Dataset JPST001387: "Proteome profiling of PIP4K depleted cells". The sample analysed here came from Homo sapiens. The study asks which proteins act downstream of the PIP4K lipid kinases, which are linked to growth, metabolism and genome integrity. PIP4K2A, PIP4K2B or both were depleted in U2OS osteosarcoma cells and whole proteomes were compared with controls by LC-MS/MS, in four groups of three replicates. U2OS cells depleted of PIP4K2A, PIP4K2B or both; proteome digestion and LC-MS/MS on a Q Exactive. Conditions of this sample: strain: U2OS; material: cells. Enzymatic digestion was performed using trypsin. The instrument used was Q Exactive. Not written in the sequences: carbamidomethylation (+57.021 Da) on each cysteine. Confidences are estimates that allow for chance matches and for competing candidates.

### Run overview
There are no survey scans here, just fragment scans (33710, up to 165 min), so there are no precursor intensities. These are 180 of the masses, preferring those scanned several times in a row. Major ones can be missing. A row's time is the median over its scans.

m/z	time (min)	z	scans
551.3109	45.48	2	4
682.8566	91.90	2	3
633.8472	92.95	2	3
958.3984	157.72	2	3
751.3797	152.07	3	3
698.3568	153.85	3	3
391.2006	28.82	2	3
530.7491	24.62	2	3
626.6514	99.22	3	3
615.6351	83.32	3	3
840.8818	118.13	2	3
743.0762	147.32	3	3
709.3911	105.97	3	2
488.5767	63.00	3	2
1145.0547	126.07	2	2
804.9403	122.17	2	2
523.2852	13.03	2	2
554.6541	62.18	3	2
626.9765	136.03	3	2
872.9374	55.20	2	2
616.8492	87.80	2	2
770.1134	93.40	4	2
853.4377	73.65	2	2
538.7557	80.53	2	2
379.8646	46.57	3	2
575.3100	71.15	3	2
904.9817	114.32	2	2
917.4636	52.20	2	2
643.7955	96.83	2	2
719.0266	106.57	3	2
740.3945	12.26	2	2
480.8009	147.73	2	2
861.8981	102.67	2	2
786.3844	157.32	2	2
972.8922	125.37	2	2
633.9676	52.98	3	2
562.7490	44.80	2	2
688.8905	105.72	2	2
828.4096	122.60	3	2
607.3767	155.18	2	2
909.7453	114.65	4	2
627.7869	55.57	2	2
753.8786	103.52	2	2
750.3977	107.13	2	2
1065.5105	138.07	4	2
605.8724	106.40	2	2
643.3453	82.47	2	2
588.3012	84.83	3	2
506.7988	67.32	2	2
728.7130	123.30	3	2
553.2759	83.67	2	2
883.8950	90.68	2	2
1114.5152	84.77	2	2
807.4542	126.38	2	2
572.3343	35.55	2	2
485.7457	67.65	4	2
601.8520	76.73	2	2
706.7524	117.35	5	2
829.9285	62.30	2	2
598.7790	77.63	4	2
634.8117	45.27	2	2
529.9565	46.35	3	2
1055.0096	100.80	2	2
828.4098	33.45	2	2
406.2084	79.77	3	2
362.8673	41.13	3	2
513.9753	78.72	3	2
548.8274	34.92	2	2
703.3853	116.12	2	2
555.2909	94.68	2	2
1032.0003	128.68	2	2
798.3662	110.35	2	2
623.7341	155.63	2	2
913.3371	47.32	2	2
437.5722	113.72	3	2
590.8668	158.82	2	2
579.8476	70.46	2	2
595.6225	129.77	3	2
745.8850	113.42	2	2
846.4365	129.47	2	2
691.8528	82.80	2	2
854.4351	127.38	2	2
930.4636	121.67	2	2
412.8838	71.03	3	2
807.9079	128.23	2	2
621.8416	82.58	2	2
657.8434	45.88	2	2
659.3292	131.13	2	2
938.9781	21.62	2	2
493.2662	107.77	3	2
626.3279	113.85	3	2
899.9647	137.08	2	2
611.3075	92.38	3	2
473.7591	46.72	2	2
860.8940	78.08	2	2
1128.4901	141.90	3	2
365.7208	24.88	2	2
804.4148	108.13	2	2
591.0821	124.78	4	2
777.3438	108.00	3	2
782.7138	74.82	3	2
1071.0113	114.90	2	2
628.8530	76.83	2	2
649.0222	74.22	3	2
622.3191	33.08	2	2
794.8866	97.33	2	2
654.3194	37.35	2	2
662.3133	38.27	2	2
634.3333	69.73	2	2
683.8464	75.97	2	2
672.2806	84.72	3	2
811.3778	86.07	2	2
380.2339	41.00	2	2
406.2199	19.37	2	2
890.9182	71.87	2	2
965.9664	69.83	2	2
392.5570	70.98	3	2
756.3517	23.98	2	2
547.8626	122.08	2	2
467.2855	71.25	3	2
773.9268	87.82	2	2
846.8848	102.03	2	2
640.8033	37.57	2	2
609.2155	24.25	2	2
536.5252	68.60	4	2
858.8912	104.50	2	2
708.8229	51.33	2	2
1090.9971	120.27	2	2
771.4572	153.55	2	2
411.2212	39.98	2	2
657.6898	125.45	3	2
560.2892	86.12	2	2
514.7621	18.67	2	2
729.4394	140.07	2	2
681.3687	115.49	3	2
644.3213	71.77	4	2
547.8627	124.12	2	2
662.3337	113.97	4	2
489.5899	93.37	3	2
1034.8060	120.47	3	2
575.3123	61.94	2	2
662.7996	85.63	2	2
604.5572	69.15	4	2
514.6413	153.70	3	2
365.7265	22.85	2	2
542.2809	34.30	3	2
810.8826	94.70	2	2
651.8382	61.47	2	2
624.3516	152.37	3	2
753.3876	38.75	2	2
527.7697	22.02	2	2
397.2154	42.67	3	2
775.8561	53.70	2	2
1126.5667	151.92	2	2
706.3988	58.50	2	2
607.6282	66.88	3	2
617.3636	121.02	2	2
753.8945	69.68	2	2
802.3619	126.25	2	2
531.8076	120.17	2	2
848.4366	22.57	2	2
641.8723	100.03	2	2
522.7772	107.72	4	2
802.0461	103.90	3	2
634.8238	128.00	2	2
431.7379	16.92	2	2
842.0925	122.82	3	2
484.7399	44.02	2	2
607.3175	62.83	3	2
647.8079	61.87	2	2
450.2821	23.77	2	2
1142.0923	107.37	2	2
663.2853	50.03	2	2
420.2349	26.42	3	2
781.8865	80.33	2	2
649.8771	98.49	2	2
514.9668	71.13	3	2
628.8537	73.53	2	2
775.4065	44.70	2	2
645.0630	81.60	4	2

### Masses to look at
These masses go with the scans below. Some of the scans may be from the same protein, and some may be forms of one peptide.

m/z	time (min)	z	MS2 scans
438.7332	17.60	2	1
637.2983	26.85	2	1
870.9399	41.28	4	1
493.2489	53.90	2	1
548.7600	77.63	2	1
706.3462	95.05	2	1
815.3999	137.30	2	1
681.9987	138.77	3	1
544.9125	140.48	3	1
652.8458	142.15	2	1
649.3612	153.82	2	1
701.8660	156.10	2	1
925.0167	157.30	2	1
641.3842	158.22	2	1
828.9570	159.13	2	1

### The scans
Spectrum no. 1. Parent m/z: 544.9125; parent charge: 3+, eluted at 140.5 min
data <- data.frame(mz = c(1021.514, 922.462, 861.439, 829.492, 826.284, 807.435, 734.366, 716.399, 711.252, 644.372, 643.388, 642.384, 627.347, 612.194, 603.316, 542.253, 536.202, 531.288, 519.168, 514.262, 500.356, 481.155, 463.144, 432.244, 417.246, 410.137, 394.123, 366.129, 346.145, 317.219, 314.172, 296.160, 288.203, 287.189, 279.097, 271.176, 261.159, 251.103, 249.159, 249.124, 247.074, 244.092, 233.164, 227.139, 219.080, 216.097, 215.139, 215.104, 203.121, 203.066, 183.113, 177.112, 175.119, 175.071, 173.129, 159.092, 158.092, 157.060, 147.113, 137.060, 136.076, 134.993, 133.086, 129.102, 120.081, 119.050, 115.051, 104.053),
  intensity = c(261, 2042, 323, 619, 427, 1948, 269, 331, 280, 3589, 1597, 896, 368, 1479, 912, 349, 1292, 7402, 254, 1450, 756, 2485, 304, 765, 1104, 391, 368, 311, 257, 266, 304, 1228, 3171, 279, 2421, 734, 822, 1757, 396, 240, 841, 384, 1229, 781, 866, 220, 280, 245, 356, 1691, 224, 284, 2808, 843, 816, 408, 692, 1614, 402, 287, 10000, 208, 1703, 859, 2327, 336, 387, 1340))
Interpreted peaks: imm. M (104.053), imm. Y (136.076), y1-NH3 (158.092), a2 (175.071), y1 (175.119), b2 (203.066), internal VD (215.104), internal NE-CO (216.097), internal DM-CO (219.080), internal NE (244.092), internal DM (247.074), internal DY-CO (251.103), y2-NH3 (271.176), internal DY (279.097), y2 (288.203), y5-NH3(2+) (314.172), internal DMV (346.145), b3 (366.129), internal DYD (394.123), internal YDM (410.137), y3 (417.246), b4-H2O (463.144), b4 (481.155), y4-NH3 (514.262), y4 (531.288), b5 (612.194), y5-NH3 (627.347), y5 (644.372), y6 (807.435), b7 (826.284), y7 (922.462)
Shortlist:
* SDYDMVDYLNELR 99%

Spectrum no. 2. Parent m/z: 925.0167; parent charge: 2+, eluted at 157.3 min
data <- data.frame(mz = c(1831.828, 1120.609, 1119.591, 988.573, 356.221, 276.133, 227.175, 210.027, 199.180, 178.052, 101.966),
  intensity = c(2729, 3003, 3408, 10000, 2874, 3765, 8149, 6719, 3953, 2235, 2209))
Interpreted peaks: a2 (199.180), b2 (227.175), internal FQ (276.133), b3 (356.221), y8 (988.573)
Shortlist:
* ILEFQVMPQLLNYLK 60%
* anything else 40%

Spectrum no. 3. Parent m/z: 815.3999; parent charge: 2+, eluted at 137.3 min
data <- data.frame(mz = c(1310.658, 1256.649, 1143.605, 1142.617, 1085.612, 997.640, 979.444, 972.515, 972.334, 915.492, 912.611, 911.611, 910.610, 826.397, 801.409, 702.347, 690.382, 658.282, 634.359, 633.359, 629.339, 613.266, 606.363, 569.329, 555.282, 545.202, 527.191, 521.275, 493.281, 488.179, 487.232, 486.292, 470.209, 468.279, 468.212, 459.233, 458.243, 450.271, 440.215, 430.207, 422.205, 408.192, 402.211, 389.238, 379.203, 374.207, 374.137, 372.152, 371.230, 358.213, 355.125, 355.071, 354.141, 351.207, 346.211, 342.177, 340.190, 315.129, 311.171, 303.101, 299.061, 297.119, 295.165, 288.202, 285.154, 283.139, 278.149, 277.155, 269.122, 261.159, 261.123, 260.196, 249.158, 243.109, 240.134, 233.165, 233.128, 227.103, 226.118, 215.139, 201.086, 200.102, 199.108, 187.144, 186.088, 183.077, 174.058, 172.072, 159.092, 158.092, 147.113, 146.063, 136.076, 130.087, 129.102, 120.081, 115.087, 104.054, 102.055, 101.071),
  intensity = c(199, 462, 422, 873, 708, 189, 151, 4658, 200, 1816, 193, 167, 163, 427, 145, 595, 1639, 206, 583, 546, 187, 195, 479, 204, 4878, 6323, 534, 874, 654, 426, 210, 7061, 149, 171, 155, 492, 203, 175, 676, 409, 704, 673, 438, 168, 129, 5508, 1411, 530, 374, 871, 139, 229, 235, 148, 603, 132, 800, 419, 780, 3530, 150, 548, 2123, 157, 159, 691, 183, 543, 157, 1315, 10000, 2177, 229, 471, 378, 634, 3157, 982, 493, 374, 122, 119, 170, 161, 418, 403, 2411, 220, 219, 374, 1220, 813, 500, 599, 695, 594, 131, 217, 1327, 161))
Interpreted peaks: imm. Q (101.071), imm. E (102.055), imm. M (104.054), imm. F (120.081), y1-H2O (129.102), y1-NH3 (130.087), a1 (146.063), y1 (147.113), internal AN-CO (158.092), internal NG (172.072), b1 (174.058), internal EA-H2O (183.077), internal AN (186.088), internal PE-CO (199.108), internal EA (201.086), internal PQ (226.118), internal PE (227.103), internal ANG (243.109), y2 (260.196), internal GPQ (283.139), internal NGL (285.154), internal EAN-H2O (297.119), b2 (303.101), internal EAN (315.129), internal NGLG (342.177), y3-H2O (371.230), internal EANG (372.152), b3 (374.137), y3 (389.238), internal PQGF (430.207), y4-H2O (468.279), y4 (486.292), b4 (488.179), b5-H2O (527.191), b5 (545.202), y5 (633.359), b6 (658.282), y6 (690.382), y7-NH3 (801.409), y8 (915.492), y9 (972.515), y11 (1142.617), y12 (1256.649), y13-NH3 (1310.658)
Shortlist:
* (+42.01)-MEANGLGPQGFPELK 99%

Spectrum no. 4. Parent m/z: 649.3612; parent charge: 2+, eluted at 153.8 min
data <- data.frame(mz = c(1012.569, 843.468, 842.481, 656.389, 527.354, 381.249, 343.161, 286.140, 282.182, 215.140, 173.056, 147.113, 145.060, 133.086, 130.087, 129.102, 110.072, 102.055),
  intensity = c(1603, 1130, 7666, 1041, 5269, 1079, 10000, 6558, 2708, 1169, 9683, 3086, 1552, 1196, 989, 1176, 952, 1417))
Interpreted peaks: imm. E (102.055), y1-H2O (129.102), y1-NH3 (130.087), a1 (145.060), y1 (147.113), b1 (173.056), internal PLA (282.182), b2 (286.140), b3 (343.161), internal PLAV (381.249), y5 (527.354), y6 (656.389), y7 (842.481), y9 (1012.569)
Shortlist:
* (+43.01)-ELGIWEPLAVK 90%

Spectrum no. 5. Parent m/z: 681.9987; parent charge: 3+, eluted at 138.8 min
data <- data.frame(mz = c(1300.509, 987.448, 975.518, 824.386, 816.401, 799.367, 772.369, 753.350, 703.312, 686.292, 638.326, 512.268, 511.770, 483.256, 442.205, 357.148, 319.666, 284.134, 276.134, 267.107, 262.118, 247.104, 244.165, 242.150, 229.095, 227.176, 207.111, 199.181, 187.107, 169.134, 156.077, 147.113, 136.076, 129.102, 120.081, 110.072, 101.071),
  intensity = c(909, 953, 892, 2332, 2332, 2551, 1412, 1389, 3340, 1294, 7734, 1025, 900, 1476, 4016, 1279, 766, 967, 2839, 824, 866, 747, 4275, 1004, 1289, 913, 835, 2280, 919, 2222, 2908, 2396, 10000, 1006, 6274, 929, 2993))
Interpreted peaks: imm. Q (101.071), imm. H (110.072), imm. F (120.081), imm. Y (136.076), y1 (156.077), internal VS (187.107), internal LL-CO (199.181), internal LL (227.176), b2 (229.095), internal LQ (242.150), y2-NH3 (267.107), internal QF (276.134), y2 (284.134), y6(2+) (319.666), b3 (357.148), y4 (442.205), internal PVSAQ (483.256), y6 (638.326), b6-NH3 (686.292), b6 (703.312), y7 (753.350), b7-NH3 (799.367), b7 (816.401), y8 (824.386), y9 (987.448)
Shortlist:
* NNQFQALLQYADPVSAQH 99%

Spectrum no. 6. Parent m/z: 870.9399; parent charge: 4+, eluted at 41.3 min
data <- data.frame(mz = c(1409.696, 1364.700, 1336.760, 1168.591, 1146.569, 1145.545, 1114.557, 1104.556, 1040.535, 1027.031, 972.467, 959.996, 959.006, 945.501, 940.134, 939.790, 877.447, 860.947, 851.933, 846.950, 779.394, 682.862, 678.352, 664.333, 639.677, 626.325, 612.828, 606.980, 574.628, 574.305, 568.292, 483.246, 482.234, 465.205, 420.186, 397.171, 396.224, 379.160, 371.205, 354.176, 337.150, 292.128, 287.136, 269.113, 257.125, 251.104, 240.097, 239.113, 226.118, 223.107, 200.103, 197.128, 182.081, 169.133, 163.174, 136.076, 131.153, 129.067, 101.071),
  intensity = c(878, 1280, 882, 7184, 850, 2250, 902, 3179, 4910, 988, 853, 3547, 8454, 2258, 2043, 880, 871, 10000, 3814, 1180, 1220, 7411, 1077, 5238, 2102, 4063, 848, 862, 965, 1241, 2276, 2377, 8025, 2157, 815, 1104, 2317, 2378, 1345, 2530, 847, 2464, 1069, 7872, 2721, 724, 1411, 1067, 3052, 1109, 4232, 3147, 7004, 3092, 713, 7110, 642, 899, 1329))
Interpreted peaks: imm. Q (101.071), imm. Y (136.076), internal PV-CO (169.133), y1 (182.081), internal PV (197.128), internal AQ (200.103), internal QP (226.118), y2-H2O (251.104), internal QQ (257.125), y2 (269.113), internal AQS (287.136), internal YQ (292.128), internal QQP (354.176), y3-H2O (379.160), internal QPVA (396.224), y3 (397.171), internal YQQ (420.186), internal QQQP (482.234), b15(3+) (574.305), b10(2+) (626.325), b17(3+) (639.677), y6 (664.333), internal PQQQPV (678.352), b11(2+) (682.862), b20(3+) (779.394), b15-H2O(2+) (851.933), b15(2+) (860.947), b17(2+) (959.006), b18(2+) (1040.535), b19(2+) (1104.556), b9 (1114.557), y10 (1145.545), b20(2+) (1168.591), b11 (1364.700)
Shortlist:
* RPLEQQQPHHIPTSAPVYQQPQQQPVAQSY 90%

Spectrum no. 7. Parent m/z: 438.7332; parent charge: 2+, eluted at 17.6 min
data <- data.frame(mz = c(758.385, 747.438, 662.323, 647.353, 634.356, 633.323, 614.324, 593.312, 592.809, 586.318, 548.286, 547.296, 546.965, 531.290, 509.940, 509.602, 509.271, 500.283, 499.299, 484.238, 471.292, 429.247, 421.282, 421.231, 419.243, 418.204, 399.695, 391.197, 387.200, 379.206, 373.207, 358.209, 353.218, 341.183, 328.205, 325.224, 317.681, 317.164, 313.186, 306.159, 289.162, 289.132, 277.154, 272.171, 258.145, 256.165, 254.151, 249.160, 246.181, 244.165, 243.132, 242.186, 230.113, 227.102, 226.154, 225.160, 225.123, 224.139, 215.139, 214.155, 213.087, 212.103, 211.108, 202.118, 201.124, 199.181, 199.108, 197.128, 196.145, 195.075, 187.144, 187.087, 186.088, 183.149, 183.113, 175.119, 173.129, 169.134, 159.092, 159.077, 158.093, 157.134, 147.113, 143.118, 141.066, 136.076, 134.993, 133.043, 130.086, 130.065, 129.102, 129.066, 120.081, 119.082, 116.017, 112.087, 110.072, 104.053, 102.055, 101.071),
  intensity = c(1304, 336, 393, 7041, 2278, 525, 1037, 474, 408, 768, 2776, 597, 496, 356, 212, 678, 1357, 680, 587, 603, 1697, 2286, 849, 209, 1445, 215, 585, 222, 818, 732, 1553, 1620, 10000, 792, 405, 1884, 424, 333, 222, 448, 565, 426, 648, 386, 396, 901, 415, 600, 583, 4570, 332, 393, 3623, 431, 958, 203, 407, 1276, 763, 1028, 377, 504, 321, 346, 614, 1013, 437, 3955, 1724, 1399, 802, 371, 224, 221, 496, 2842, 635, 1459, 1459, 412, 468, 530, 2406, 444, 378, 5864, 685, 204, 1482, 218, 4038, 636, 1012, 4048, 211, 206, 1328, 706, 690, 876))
Interpreted peaks: imm. Q (101.071), imm. E (102.055), imm. M (104.053), imm. R-NH3 (112.087), y1-NH3 (158.093), y1 (175.119), a2 (202.118), b2-H2O (212.103), b2-NH3 (213.087), b2 (230.113), y2-NH3 (289.132), y2 (306.159), y6-H2O(2+) (379.206), y3 (419.243), y4 (548.286), y5 (647.353), y6-NH3 (758.385)
Shortlist:
* TQVELMR 99%
Likely co-fragmented peptide: QLYLNPK [z=2] - y1 (147.113), y2 (244.165), y3 (358.209), y4 (471.292), y5 (634.356), y6 (747.438)

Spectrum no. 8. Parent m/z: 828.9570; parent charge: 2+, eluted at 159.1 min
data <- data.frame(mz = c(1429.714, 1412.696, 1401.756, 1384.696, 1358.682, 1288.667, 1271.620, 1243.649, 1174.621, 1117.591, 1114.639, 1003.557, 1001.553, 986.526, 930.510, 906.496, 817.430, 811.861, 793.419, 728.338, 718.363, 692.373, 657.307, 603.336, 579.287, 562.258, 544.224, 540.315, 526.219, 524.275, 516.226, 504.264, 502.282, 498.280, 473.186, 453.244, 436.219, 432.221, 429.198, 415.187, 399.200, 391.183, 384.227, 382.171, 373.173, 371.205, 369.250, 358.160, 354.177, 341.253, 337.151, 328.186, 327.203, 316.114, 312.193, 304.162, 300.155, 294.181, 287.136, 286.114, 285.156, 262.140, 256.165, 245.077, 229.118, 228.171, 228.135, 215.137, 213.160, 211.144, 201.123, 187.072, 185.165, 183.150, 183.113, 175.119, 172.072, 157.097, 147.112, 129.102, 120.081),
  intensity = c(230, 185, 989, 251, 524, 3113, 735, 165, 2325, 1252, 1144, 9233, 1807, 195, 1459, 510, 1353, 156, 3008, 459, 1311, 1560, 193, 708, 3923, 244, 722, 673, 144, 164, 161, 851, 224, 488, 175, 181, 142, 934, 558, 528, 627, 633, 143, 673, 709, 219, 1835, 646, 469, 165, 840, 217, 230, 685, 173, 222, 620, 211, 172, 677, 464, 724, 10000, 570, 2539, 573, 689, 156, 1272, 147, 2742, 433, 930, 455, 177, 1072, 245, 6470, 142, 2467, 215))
Interpreted peaks: imm. F (120.081), a1 (129.102), b1 (157.097), internal NG (172.072), y1 (175.119), internal PI-CO (183.150), internal VI-CO (185.165), internal PI (211.144), internal VI (213.160), internal IT (215.137), internal IN (228.135), a2 (228.171), b2 (256.165), internal ING (285.156), internal NGN (286.114), y2-NH3 (287.136), internal PIT-H2O (294.181), y2 (304.162), internal PIT (312.193), internal VIN (327.203), a3 (341.253), b3 (369.250), internal VING (384.227), internal INGN (399.200), y3 (432.221), y8(2+) (502.282), b5 (540.315), y4-NH3 (562.258), y4 (579.287), y5 (692.373), y6 (793.419), y7 (906.496), y8-NH3 (986.526), y8 (1003.557), y9 (1117.591), y10 (1174.621), y11 (1288.667), y12 (1401.756)
Shortlist:
* (+43.01)-LVINGNPITIFQER 90%

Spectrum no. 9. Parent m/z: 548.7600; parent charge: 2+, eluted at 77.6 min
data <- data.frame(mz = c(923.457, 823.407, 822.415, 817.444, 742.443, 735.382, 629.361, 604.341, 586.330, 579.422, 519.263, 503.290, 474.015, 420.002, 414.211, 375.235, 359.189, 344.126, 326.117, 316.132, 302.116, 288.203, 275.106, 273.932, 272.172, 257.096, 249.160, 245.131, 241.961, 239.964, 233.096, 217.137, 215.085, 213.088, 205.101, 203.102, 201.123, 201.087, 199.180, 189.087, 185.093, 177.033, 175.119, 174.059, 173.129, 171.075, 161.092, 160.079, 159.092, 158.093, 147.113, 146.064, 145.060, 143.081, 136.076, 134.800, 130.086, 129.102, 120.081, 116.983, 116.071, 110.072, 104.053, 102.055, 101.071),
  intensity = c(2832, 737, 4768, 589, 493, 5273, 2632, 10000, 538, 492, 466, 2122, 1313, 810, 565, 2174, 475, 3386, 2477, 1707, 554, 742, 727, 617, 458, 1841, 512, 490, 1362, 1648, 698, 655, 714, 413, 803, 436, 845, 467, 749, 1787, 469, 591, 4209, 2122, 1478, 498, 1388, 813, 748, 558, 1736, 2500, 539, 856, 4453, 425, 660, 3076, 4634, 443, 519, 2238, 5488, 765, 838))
Interpreted peaks: imm. Q (101.071), imm. M (104.053), a1 (146.064), y1-NH3 (158.093), internal TS-CO (161.092), internal TS-H2O (171.075), internal SL-CO (173.129), b1 (174.059), y1 (175.119), internal TS (189.087), internal SL (201.123), internal MT-CO (205.101), internal MT-H2O (215.085), internal MT (233.096), b2-H2O (257.096), b2 (275.106), y2 (288.203), b3-H2O (344.126), y6-H2O(2+) (359.189), y3 (375.235), y4 (503.290), y5-H2O (586.330), y5 (604.341), y6 (735.382), y7 (822.415), y8 (923.457)
Shortlist:
* (+42.01)-MTSMTQSLR 99%

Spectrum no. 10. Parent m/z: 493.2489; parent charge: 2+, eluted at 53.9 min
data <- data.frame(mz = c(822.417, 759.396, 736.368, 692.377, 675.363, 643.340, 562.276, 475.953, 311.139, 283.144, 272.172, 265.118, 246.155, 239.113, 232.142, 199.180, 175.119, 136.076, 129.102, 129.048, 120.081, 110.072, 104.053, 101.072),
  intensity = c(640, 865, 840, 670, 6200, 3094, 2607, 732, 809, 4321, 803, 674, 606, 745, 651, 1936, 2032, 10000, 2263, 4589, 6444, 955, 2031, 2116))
Interpreted peaks: imm. Q (101.072), imm. M (104.053), imm. F (120.081), imm. Y (136.076), y1 (175.119), y2 (232.142), a2 (283.144), b2 (311.139), y5 (562.276), y6 (675.363), y7 (822.417)
Shortlist:
* YFLAQMGR 99%

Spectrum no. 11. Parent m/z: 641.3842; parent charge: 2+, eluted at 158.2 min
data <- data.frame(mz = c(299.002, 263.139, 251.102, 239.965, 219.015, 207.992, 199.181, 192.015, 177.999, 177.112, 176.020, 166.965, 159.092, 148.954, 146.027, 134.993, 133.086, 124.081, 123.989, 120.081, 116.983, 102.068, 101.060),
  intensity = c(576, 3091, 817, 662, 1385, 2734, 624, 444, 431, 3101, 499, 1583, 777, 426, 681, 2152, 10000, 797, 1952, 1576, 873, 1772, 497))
Interpreted peaks: imm. F (120.081), b2 (263.139)
Shortlist:
* VYIEIKFTLR 30%
* anything else 70%

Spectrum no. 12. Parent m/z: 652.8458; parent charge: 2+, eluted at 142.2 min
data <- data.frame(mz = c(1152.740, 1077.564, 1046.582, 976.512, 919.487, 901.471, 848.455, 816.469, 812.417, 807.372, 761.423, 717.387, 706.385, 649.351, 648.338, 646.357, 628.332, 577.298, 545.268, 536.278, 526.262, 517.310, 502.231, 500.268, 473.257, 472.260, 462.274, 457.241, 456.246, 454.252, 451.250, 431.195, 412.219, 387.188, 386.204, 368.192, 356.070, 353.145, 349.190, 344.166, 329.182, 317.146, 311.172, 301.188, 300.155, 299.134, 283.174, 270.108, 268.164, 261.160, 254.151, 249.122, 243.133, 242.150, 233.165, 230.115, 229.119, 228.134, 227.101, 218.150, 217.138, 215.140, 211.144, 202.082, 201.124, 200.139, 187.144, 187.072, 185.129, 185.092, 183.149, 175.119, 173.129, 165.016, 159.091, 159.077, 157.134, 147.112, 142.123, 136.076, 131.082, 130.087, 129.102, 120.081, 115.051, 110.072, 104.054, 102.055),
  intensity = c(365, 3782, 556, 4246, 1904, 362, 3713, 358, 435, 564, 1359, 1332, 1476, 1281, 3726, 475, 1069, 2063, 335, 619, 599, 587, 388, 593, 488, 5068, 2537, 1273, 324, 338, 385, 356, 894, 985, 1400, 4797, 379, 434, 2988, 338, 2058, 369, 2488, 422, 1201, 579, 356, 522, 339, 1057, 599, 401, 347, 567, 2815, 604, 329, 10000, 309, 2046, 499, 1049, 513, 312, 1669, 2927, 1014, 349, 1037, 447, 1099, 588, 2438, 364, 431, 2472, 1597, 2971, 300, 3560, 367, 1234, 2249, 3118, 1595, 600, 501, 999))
Interpreted peaks: imm. M (104.054), b1 (115.051), y1-H2O (129.102), y1-NH3 (130.087), internal TG-CO (131.082), y1 (147.112), internal LA-CO (157.134), internal TG (159.077), internal LA (185.129), internal AD (187.072), internal IT-CO (187.144), a2 (200.139), y2-NH3 (201.124), internal IT (215.140), y2 (218.150), b2 (228.134), internal DI (229.119), internal TGA (230.115), internal LAD (300.155), a3 (301.188), b3-H2O (311.172), internal TGAS (317.146), b3 (329.182), y3 (349.190), b4-H2O (368.192), b4 (386.204), internal SLAD (387.188), internal ADIM (431.195), b5 (457.241), y4 (462.274), b6-H2O (526.262), y5 (577.298), y6 (648.338), y7 (761.423), y8 (848.455), y9 (919.487), y10 (976.512), y11 (1077.564)
Shortlist:
* (+43.01)-AITGASLADIMAK 90%

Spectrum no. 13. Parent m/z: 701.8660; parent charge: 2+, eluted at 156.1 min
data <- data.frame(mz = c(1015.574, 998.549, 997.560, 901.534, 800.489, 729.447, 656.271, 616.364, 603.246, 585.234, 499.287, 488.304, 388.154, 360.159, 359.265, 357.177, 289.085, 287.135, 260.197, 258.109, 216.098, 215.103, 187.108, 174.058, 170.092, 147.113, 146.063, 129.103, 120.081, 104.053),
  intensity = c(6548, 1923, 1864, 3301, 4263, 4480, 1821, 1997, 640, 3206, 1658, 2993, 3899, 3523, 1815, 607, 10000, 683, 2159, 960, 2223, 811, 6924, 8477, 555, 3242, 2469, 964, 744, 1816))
Interpreted peaks: imm. M (104.053), y1-H2O (129.103), a1 (146.063), y1 (147.113), b1 (174.058), y2 (260.197), b5-H2O (585.234), b5 (603.246), y7 (800.489)
Shortlist:
* (+42.01)-MADDKDSLPKLK 90%

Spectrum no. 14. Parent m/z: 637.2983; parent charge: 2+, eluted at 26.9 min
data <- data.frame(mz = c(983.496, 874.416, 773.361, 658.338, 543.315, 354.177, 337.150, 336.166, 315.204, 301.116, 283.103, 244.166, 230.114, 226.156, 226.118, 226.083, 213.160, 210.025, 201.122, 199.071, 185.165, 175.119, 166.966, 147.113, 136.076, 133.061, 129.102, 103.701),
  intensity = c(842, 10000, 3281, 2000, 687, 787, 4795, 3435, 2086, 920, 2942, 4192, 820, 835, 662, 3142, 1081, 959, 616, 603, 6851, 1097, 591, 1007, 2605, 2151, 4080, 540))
Interpreted peaks: y1-H2O (129.102), y1 (147.113), internal VT (201.122), b2-H2O (226.083), y2-H2O (226.156), y2 (244.166), b3-H2O (283.103), b3 (301.116), y3 (315.204), y5 (543.315), y6 (658.338), y7 (773.361), y8 (874.416)
Shortlist:
* ENGVTDDLDAPK 99%

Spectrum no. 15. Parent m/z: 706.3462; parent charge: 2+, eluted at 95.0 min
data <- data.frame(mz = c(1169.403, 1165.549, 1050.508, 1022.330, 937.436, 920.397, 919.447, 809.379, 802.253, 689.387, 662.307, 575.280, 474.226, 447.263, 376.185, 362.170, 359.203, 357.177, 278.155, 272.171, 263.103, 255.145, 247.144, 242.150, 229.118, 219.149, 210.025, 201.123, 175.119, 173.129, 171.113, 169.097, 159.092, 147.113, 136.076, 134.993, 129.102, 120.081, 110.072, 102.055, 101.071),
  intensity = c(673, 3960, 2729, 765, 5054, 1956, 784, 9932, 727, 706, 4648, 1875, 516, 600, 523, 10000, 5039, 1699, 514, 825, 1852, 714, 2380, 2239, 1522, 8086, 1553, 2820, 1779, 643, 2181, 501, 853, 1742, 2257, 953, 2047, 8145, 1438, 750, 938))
Interpreted peaks: imm. Q (101.071), imm. F (120.081), y1 (175.119), internal DL-CO (201.123), a2 (219.149), internal DL (229.118), internal LQ (242.150), b2 (247.144), y2-NH3 (255.145), internal FD (263.103), y2 (272.171), internal DLQ (357.177), y3 (359.203), b3 (362.170), internal FDL (376.185), y4 (474.226), y5 (575.280), y6 (662.307), y7 (809.379), y8 (937.436), y9 (1050.508), y10 (1165.549)
Shortlist:
* VFDLQFSTDSPR 99%

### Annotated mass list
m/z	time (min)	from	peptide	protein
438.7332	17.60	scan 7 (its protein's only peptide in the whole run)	TQVELMR	PRC1 (rests on one peptide)
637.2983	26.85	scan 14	ENGVTDDLDAPK	DDX50
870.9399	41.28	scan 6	RPLEQQQPHHIPTSAPVYQQPQQQPVAQSY	LASP1
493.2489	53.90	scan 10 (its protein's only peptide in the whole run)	YFLAQMGR	LRRC14 (rests on one peptide)
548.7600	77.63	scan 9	(+42.01)-MTSMTQSLR	ACOT13
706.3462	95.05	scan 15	VFDLQFSTDSPR	NCAPH
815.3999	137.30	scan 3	(+42.01)-MEANGLGPQGFPELK	UROD
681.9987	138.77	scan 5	NNQFQALLQYADPVSAQH	PTBP1
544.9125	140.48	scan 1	SDYDMVDYLNELR	KPNB1
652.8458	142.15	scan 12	(+43.01)-AITGASLADIMAK	RPL24
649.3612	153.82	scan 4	(+43.01)-ELGIWEPLAVK	CCT3
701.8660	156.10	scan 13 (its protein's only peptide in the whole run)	(+42.01)-MADDKDSLPKLK	SLC35A4 (rests on one peptide)
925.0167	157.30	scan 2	ILEFQVMPQLLNYLK (uncertain)	PDCD2, if the peptide is right
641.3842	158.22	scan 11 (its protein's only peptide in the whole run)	VYIEIKFTLR (only a guess)	EPHA4, if the peptide is right (rests on one peptide)
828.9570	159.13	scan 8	(+43.01)-LVINGNPITIFQER	GAPDH